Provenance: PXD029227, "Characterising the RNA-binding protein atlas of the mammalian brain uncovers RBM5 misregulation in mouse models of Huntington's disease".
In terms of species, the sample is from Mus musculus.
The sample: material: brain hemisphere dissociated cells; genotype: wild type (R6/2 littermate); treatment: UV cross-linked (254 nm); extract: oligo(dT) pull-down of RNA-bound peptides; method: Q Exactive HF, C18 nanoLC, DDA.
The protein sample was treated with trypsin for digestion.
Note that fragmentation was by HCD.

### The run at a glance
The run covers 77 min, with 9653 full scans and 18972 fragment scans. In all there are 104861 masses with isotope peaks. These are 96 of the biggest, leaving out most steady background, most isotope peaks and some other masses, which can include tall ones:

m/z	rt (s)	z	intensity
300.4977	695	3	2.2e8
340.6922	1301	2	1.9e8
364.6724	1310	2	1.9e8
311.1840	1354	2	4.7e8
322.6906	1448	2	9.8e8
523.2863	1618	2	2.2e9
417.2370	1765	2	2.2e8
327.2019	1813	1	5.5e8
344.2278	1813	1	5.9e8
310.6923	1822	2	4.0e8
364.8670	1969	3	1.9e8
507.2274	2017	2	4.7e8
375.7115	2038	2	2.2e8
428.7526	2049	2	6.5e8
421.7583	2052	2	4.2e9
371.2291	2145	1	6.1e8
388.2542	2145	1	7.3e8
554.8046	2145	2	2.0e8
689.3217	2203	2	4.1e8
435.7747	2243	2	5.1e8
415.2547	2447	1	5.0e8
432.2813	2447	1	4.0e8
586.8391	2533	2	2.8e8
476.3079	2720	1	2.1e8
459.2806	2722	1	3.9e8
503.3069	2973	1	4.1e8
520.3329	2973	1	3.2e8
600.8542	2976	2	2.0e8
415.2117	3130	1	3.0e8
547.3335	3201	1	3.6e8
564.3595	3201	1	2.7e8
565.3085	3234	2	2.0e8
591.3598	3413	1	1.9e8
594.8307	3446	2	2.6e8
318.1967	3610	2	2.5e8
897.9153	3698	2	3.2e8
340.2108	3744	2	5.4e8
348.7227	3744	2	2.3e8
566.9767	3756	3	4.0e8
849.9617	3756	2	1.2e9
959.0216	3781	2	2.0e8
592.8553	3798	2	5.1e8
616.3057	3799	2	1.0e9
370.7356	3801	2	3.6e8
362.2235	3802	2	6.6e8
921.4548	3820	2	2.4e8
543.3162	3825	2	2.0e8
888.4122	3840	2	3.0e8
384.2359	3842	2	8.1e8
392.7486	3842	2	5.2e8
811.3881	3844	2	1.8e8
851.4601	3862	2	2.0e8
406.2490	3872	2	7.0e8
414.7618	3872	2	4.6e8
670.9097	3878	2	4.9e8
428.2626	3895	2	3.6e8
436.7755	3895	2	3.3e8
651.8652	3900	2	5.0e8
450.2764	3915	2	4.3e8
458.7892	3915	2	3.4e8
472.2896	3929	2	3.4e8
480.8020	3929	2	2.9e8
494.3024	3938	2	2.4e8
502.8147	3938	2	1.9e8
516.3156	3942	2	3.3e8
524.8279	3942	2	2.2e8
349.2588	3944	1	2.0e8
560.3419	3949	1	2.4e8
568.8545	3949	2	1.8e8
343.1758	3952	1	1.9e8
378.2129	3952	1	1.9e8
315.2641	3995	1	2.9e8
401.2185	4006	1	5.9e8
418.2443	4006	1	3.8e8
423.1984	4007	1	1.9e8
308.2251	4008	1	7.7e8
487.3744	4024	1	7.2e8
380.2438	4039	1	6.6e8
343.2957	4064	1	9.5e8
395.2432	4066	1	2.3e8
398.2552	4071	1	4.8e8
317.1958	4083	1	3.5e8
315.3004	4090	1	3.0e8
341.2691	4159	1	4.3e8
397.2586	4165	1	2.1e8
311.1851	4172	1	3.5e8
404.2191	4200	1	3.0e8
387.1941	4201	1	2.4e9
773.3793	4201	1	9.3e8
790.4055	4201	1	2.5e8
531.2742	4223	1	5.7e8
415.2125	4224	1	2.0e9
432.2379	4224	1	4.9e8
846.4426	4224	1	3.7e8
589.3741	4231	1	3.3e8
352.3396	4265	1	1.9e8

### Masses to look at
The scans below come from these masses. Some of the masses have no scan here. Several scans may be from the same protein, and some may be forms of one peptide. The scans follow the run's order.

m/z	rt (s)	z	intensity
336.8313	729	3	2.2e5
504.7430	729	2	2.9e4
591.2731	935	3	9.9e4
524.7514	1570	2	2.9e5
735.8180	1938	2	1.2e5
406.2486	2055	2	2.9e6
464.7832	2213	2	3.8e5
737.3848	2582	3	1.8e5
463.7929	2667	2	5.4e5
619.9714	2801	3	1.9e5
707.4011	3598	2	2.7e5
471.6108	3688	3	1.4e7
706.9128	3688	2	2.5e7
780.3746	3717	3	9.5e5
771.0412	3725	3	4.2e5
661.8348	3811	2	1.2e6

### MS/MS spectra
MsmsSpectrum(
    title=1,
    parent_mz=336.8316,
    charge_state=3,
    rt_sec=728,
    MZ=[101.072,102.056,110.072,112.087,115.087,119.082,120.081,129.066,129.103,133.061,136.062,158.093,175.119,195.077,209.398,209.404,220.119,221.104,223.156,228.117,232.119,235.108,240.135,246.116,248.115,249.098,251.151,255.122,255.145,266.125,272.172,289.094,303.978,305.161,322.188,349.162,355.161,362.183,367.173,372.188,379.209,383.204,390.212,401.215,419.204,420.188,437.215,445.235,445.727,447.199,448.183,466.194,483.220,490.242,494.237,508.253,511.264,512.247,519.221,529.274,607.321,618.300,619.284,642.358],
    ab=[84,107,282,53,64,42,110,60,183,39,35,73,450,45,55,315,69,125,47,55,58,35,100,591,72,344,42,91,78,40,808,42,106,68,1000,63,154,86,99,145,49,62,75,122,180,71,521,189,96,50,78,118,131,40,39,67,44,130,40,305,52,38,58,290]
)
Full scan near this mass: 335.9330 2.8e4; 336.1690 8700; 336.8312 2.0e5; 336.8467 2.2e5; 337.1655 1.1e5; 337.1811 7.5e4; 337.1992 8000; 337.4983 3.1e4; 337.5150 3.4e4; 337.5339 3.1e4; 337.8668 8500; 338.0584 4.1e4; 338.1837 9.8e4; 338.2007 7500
Putative peptide: EKDQADFR
Assignment confidence: very strong, 98%
Alternative assignments: none in contention
Ion assignments:
- y1+, 175.119
- y2+, 322.188
- y3+, 437.215
- y4+, 508.253
- y1-NH3+, 158.093
- y2-NH3+, 305.161
- y3-H2O+, 419.204
- y3-NH3+, 420.188
- y4-H2O+, 490.242
- y4-NH3++, 246.116
- y5-H2O+, 618.300
- y5-NH3+, 619.284
- y6-H2O++, 367.173
- b2-H2O+, 240.135
- b3-H2O+, 355.161
- b4-H2O+, 483.220
- a1+, 102.056
- int KDQ, 372.188
- Q immonium, 101.072
- R-NH3 immonium, 112.087
- F immonium, 120.081

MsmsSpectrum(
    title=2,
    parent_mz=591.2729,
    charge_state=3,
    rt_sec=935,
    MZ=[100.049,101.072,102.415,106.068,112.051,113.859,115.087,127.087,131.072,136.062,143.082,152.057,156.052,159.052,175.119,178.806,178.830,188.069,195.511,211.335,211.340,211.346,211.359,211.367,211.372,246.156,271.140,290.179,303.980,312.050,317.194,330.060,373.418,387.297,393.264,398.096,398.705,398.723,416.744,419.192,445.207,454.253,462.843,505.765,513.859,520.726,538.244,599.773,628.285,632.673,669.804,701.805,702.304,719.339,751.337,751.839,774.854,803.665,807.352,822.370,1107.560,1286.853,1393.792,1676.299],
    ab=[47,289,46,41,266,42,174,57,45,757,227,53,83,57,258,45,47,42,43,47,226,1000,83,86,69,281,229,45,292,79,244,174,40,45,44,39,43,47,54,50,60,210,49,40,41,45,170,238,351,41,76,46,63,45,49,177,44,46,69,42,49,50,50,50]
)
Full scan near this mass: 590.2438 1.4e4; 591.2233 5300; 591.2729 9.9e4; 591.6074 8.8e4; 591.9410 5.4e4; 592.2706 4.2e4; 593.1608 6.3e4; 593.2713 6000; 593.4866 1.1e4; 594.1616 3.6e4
Putative peptide: AAQVM[Oxidation]GPPDRC[Trioxidation]QHAAR
Assignment confidence: strong, 85%
Alternative assignments: none in contention
Ion assignments:
- y1+, 175.119
- y2+, 246.156
- y3+, 317.194
- y4+, 454.253
- y7++, 445.207
- y10++, 599.773
- y11++, 628.285
- y12++, 701.805
- y13++, 751.337
- b2+, 143.082
- b3+, 271.140
- y12-CH4SO++, 669.804
- y13-CH4SO++, 719.339
- a2+, 115.087
- Q immonium, 101.072
- y12++ iso1, 702.304

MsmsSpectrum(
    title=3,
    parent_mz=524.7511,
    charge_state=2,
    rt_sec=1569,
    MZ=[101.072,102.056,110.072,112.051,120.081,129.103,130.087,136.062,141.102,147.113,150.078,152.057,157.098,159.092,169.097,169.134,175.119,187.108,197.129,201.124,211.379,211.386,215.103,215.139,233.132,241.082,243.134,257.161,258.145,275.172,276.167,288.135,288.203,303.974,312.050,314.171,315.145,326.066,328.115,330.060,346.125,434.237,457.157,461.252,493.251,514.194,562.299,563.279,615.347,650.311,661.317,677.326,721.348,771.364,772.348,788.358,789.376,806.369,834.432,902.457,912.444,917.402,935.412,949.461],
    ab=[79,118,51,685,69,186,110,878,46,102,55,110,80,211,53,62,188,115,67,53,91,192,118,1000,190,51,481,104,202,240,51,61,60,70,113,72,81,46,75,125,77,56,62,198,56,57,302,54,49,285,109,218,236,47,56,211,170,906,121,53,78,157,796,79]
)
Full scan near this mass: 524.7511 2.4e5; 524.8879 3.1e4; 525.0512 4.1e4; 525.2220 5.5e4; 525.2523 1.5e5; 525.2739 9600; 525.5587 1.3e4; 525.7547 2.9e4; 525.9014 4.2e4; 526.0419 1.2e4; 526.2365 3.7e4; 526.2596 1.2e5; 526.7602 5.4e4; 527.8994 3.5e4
Putative peptide: IEEDTWQK
Assignment confidence: very strong, 99%
Alternative assignments: none in contention
Ion assignments:
- y1+, 147.113
- y2+, 275.172
- y3+, 461.252
- y4+, 562.299
- y5+, 677.326
- y6+, 806.369
- y7+, 935.412
- b2+, 243.134
- y1-H2O+, 129.103
- y1-NH3+, 130.087
- y2-H2O+, 257.161
- y2-NH3+, 258.145
- y6-H2O+, 788.358
- y7-H2O+, 917.402
- a2+, 215.139
- int TW, 288.135
- int WQ, 315.145
- int EDT-H2O, 328.115
- int EDT, 346.125
- Q immonium, 101.072
- E immonium, 102.056
- W immonium, 159.092

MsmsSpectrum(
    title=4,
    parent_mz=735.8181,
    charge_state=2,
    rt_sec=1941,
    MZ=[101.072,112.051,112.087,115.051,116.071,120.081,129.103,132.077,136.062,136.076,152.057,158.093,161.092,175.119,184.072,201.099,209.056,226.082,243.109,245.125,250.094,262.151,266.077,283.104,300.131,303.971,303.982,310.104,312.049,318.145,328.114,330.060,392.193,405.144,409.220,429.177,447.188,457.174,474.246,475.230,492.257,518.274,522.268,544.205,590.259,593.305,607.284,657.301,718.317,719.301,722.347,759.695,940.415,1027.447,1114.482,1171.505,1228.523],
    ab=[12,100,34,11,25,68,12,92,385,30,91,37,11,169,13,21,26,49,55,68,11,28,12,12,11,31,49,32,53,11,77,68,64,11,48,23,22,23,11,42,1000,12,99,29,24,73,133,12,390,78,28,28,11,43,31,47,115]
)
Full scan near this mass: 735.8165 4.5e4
Putative peptide: NQGGSSW[Dioxidation]EAPYSR
Assignment confidence: strong, 90%
Alternative assignments: none in contention
Ion assignments:
- y1+, 175.119
- y2+, 262.151
- y4+, 522.268
- y5+, 593.305
- y6+, 722.347
- y7+, 940.415
- y8+, 1027.447
- y9+, 1114.482
- y10+, 1171.505
- y11+, 1228.523
- b2+, 243.109
- b3+, 300.131
- y1-NH3+, 158.093
- y2-NH3+, 245.125
- b2-NH3+, 226.082
- b3-NH3+, 283.104
- Q immonium, 101.072
- R-NH3 immonium, 112.087
- Y immonium, 136.076

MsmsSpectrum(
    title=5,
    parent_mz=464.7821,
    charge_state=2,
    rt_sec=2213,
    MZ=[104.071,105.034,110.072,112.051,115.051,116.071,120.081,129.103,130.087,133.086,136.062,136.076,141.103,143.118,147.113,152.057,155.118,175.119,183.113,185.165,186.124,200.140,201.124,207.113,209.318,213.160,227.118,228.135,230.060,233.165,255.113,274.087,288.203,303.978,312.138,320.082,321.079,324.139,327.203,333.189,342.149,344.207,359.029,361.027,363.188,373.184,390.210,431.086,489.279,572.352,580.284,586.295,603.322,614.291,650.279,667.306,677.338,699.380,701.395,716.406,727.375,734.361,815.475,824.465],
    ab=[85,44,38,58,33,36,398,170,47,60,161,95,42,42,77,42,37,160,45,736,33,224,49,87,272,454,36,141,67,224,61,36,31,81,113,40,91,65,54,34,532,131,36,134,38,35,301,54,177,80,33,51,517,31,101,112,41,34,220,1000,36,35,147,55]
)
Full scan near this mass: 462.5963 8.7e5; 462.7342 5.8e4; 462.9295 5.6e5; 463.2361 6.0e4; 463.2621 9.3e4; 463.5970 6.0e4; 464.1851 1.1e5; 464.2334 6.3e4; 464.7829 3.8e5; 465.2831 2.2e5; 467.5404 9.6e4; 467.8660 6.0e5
Putative peptide: IVINVGGTR
Assignment confidence: strong, 95%
Alternative assignments: none in contention
Ion assignments:
- y1+, 175.119
- y3+, 333.189
- y4+, 390.210
- y5+, 489.279
- y6+, 603.322
- y7+, 716.406
- y8+, 815.475
- b2+, 213.160
- y4-NH3+, 373.184
- y6-NH3+, 586.295
- y7-NH3+, 699.380
- a2+, 185.165
- int GG, 115.051
- int IN-CO, 200.140
- int IN, 228.135
- int VIN, 327.203

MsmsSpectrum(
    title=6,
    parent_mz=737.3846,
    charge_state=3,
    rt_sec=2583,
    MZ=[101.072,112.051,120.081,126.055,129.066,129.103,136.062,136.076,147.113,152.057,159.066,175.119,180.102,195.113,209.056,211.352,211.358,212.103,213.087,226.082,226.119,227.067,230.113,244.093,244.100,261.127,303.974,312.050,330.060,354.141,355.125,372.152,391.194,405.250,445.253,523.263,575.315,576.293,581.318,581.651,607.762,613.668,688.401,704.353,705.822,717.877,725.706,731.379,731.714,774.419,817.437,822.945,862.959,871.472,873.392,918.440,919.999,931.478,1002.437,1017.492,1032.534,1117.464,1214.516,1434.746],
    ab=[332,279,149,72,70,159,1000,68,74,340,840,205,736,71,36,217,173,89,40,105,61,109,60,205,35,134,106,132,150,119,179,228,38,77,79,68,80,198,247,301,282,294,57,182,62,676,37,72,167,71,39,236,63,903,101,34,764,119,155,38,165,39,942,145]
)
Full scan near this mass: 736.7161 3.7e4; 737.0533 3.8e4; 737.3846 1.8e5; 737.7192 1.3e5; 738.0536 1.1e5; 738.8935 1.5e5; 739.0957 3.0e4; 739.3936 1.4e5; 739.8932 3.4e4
Putative peptide: QDQPPPLPQQQQHLALSER
Assignment confidence: very strong, 99%
Alternative assignments: none in contention
Ion assignments:
- y1+, 175.119
- y3+, 391.194
- y5+, 575.315
- y6+, 688.401
- y12+, 1434.746
- y12++, 717.877
- y13++, 774.419
- y14++, 822.945
- y15++, 871.472
- y16++, 919.999
- y16+++, 613.668
- b2+, 244.093
- b3+, 372.152
- y15-NH3++, 862.959
- y18-H2O++, 1032.534
- b2-H2O+, 226.082
- b2-NH3+, 227.067
- b3-H2O+, 354.141
- b3-NH3+, 355.125
- a1+, 101.072
- prec-H2O+++, 731.379
- prec-NH3+++, 731.714
- int PPPL, 405.250

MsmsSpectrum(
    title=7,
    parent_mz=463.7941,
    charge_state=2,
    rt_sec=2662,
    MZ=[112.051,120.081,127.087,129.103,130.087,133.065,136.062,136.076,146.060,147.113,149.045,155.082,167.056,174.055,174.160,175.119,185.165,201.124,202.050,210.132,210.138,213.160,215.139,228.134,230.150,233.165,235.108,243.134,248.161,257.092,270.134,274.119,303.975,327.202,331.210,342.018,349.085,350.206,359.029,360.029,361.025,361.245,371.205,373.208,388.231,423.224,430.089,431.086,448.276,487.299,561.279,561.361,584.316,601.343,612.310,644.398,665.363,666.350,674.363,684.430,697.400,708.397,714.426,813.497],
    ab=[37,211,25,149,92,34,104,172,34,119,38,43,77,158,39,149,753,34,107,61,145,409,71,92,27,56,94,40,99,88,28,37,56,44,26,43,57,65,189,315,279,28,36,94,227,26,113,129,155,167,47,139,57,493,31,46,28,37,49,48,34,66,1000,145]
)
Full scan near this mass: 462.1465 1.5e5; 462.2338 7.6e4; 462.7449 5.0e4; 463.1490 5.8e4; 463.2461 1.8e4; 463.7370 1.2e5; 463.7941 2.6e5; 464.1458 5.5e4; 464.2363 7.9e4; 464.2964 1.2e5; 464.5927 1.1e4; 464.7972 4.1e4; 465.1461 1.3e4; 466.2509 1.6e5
Putative peptide: IVINVGGVR
Assignment confidence: very strong, 99%
Alternative assignments: none in contention
Ion assignments:
- y1+, 175.119
- y3+, 331.210
- y4+, 388.231
- y5+, 487.299
- y6+, 601.343
- y7+, 714.426
- y8+, 813.497
- b2+, 213.160
- y4-NH3+, 371.205
- y6-NH3+, 584.316
- y7-NH3+, 697.400
- a2+, 185.165
- int IN, 228.134
- int VIN, 327.202

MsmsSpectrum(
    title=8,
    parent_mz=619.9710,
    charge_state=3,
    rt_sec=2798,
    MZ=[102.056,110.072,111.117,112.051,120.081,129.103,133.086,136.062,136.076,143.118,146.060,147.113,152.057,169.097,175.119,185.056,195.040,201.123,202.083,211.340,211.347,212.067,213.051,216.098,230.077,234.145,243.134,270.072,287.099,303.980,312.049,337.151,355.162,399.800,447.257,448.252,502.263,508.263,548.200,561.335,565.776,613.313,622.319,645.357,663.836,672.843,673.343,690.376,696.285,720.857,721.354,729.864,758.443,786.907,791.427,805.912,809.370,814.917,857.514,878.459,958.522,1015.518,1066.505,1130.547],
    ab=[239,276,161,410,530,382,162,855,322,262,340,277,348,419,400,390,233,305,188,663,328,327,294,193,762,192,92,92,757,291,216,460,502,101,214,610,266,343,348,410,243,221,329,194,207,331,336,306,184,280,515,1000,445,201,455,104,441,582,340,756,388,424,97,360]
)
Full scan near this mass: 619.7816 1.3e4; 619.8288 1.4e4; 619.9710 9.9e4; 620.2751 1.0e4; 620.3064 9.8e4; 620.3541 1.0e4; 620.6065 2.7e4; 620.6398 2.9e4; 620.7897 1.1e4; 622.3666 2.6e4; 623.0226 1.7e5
Putative peptide: DNGLNTLDHSTEISVSR
Assignment confidence: very strong, 99%
Alternative assignments: none in contention
Ion assignments:
- y1+, 175.119
- y4+, 448.252
- y5+, 561.335
- y6+, 690.376
- y7+, 791.427
- y8+, 878.459
- y9+, 1015.518
- y9++, 508.263
- y10+, 1130.547
- y10++, 565.776
- y11++, 622.319
- y12++, 672.843
- y13++, 729.864
- y15++, 814.917
- b2+, 230.077
- b3+, 287.099
- y11-H2O++, 613.313
- y12-H2O++, 663.836
- y13-H2O++, 720.857
- y13-NH3++, 721.354
- y15-H2O++, 805.912
- b2-H2O+, 212.067
- b2-NH3+, 213.051
- b3-NH3+, 270.072
- a2+, 202.083
- int IS, 201.123
- int NT, 216.098
- int EI, 243.134
- E immonium, 102.056
- H immonium, 110.072
- y12++ iso1, 673.343

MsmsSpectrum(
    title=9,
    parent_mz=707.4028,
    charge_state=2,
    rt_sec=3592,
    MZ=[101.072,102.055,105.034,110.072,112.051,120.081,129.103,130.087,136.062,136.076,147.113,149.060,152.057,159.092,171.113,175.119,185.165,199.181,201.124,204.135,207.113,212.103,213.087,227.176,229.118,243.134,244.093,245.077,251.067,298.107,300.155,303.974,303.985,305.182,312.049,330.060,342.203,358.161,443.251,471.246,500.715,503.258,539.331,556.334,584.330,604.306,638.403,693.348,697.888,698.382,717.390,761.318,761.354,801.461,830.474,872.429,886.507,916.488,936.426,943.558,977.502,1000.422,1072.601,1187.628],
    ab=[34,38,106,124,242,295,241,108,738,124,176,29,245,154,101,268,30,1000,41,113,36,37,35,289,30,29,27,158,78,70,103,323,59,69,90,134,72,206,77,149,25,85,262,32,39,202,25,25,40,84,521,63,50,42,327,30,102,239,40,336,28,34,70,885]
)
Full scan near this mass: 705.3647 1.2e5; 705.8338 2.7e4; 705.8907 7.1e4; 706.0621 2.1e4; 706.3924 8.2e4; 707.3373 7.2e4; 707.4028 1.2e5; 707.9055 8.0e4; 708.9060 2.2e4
Putative peptide: IIN[Deamidated]ELILTAQER
Assignment confidence: very strong, 99%
Alternative assignments: none in contention
Ion assignments:
- y1+, 175.119
- y4+, 503.258
- y5+, 604.306
- y6+, 717.390
- y7+, 830.474
- y8+, 943.558
- y9+, 1072.601
- y10+, 1187.628
- b2+, 227.176
- b3+, 342.203
- b4+, 471.246
- b5+, 584.330
- a2+, 199.181
- a4+, 443.251
- a5+, 556.334
- int IN[Deamidated]-CO, 201.124
- int IN[Deamidated], 229.118
- int EL, 243.134
- int N[Deamidated]E, 245.077
- int IN[Deamidated]E, 358.161
- Q immonium, 101.072
- E immonium, 102.055

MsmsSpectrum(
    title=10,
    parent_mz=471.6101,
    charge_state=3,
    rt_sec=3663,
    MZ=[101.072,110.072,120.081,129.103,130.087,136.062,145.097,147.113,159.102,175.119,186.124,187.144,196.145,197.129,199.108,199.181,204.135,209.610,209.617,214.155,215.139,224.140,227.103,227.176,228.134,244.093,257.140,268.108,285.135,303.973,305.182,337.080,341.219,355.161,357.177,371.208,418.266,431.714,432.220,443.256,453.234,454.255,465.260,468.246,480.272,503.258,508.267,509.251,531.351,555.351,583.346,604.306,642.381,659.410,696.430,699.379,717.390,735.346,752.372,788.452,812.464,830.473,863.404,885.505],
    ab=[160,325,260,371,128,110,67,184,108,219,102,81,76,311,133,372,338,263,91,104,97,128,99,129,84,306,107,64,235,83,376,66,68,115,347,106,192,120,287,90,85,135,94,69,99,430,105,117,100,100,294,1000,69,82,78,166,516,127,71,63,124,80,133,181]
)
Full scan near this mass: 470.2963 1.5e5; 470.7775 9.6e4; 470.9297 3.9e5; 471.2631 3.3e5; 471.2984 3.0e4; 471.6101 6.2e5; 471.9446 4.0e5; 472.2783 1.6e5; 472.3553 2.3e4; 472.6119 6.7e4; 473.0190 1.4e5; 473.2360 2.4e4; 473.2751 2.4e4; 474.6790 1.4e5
Compared with scan 9, this peptide measures about 0.98 Da lighter. Shared peaks include that scan's b2+, y1+, y4+, y5+, y6+ and y7+. Shifted by that mass: scan 9's b3+ to 341.219, b5+ to 583.346.
Putative peptide: IINELILTAQER
Assignment confidence: very strong, 99%
Alternative assignments: none in contention
Ion assignments:
- y1+, 175.119
- y3+, 432.220
- y4+, 503.258
- y5+, 604.306
- y6+, 717.390
- y7+, 830.473
- b2+, 227.176
- b3+, 341.219
- b5+, 583.346
- b6+, 696.430
- y6-H2O+, 699.379
- y7-H2O+, 812.464
- b4-NH3+, 453.234
- a2+, 199.181
- a5+, 555.351
- int INE, 357.177
- Q immonium, 101.072
Another precursor seems to contribute: QLFHPEQLITGK, charge 3, m/z 470.93; its peaks: y1+ 147.113, y2+ 204.135, y3+ 305.182, y4+ 418.266, y5+ 531.351, y6+ 659.410, b6+ 752.372, y7+ 788.452, y8+ 885.505

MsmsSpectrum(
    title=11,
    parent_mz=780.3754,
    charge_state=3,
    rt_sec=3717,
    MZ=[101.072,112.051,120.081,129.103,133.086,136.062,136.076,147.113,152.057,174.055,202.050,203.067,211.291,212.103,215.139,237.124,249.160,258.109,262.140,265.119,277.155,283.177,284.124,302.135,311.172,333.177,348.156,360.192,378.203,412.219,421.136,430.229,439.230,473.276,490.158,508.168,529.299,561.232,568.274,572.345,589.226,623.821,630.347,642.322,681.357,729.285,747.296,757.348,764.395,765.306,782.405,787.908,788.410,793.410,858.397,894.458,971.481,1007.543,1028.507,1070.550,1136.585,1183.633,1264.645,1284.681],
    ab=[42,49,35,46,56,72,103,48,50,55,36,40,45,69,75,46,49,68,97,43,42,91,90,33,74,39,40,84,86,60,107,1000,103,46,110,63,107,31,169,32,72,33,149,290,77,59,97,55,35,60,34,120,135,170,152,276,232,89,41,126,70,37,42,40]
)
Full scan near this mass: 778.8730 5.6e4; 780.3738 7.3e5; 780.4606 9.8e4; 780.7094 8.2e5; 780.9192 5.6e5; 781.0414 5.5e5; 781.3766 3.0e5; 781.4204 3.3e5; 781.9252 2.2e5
Putative peptide: SDW[Dioxidation]SVGTPGGVQEITYTVPADK
Assignment confidence: strong, 90%
Alternative assignments: none in contention
Ion assignments:
- y1+, 147.113
- y2+, 262.140
- y3+, 333.177
- y4+, 430.229
- y5+, 529.299
- y6+, 630.347
- y7+, 793.410
- y8+, 894.458
- y9+, 1007.543
- y10+, 1136.585
- y11+, 1264.645
- y15++, 787.908
- b2+, 203.067
- b3+, 421.136
- b4+, 508.168
- b7+, 765.306
- y1-H2O+, 129.103
- y4-H2O+, 412.219
- y11-H2O++, 623.821
- b4-H2O+, 490.158
- b5-H2O+, 589.226
- b7-H2O+, 747.296
- int PGG, 212.103
- int IT, 215.139
- int TY-CO, 237.124
- int QE, 258.109
- int TY, 265.119
- int PAD, 284.124
- int PGGV, 311.172
- int ITY-H2O, 360.192
- int ITY, 378.203
- int PGGVQ, 439.230
- int PGGVQE, 568.274
- Q immonium, 101.072
- Y immonium, 136.076
- y15++ iso1, 788.410

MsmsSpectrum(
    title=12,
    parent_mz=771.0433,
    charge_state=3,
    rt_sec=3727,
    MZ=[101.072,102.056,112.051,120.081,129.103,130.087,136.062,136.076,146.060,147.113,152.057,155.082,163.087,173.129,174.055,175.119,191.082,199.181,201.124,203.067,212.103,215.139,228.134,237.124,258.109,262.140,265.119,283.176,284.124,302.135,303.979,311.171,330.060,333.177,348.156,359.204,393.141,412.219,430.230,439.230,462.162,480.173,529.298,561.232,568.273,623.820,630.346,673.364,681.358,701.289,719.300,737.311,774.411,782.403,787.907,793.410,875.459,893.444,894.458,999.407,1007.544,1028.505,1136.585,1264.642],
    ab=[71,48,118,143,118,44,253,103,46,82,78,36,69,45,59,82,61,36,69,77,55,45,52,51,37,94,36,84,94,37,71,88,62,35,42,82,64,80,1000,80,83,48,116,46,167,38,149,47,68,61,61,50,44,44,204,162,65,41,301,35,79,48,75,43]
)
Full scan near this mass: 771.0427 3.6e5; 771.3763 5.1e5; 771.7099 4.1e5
Against scan 11, this peptide measures about 28.00 Da lighter. Recurring here: scan 11's y5+, y6+, y7+, y8+, y9+, y10+, y11+ and y15++. Shifted by that mass: scan 11's b3+ to 393.141, b4+ to 480.173, b7+ to 737.311.
Putative peptide: SDW[Trp->Kynurenin]SVGTPGGVQEITYTVPADK
Assignment confidence: strong, 90%
Alternative assignments: none in contention
Ion assignments:
- y1+, 147.113
- y2+, 262.140
- y3+, 333.177
- y4+, 430.230
- y5+, 529.298
- y6+, 630.346
- y7+, 793.410
- y8+, 894.458
- y9+, 1007.544
- y10+, 1136.585
- y11+, 1264.642
- y15++, 787.907
- b2+, 203.067
- b3+, 393.141
- b4+, 480.173
- b7+, 737.311
- y1-H2O+, 129.103
- y1-NH3+, 130.087
- y4-H2O+, 412.219
- y11-H2O++, 623.820
- b4-H2O+, 462.162
- b5-H2O+, 561.232
- b7-H2O+, 719.300
- int PG, 155.082
- int TV-CO, 173.129
- int TV, 201.124
- int PGG, 212.103
- int IT, 215.139
- int VQ, 228.134
- int TY-CO, 237.124
- int QE, 258.109
- int TY, 265.119
- int PAD, 284.124
- int PGGV, 311.171
- int PGGVQ, 439.230
- int PGGVQE, 568.273
- Q immonium, 101.072
- E immonium, 102.056
- Y immonium, 136.076

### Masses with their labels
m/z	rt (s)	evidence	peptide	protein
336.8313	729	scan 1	EKDQADFR	Fubp3
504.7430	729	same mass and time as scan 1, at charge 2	EKDQADFR	Fubp3
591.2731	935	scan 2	AAQVM[Oxidation]GPPDRC[Trioxidation]QHAAR	Fubp3
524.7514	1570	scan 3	IEEDTWQK	Kcnma1
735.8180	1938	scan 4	NQGGSSW[Dioxidation]EAPYSR	Znf326
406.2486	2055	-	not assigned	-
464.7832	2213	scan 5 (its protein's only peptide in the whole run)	IVINVGGTR	Kcnc1 (rests on one peptide)
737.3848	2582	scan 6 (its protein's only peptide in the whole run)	QDQPPPLPQQQQHLALSER	Prr3 (rests on one peptide)
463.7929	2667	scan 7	IVINVGGVR	Kcnc3
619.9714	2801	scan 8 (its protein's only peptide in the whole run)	DNGLNTLDHSTEISVSR	Dtnb (rests on one peptide)
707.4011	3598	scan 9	IIN[Deamidated]ELILTAQER	Fubp3
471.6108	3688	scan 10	IINELILTAQER	Fubp3
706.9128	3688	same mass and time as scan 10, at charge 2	IINELILTAQER	Fubp3
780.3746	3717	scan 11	SDW[Dioxidation]SVGTPGGVQEITYTVPADK	Fubp3
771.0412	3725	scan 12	SDW[Trp->Kynurenin]SVGTPGGVQEITYTVPADK	Fubp3
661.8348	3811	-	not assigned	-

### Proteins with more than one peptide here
- Scans 1, 2, 9, 10, 11 and 12: 4 peptides of Far upstream element (FUSE) binding protein 3 (Fubp3, Q3TIX6). These scans cover residues 234-241, 300-327 and 344-365 of its 575 residues.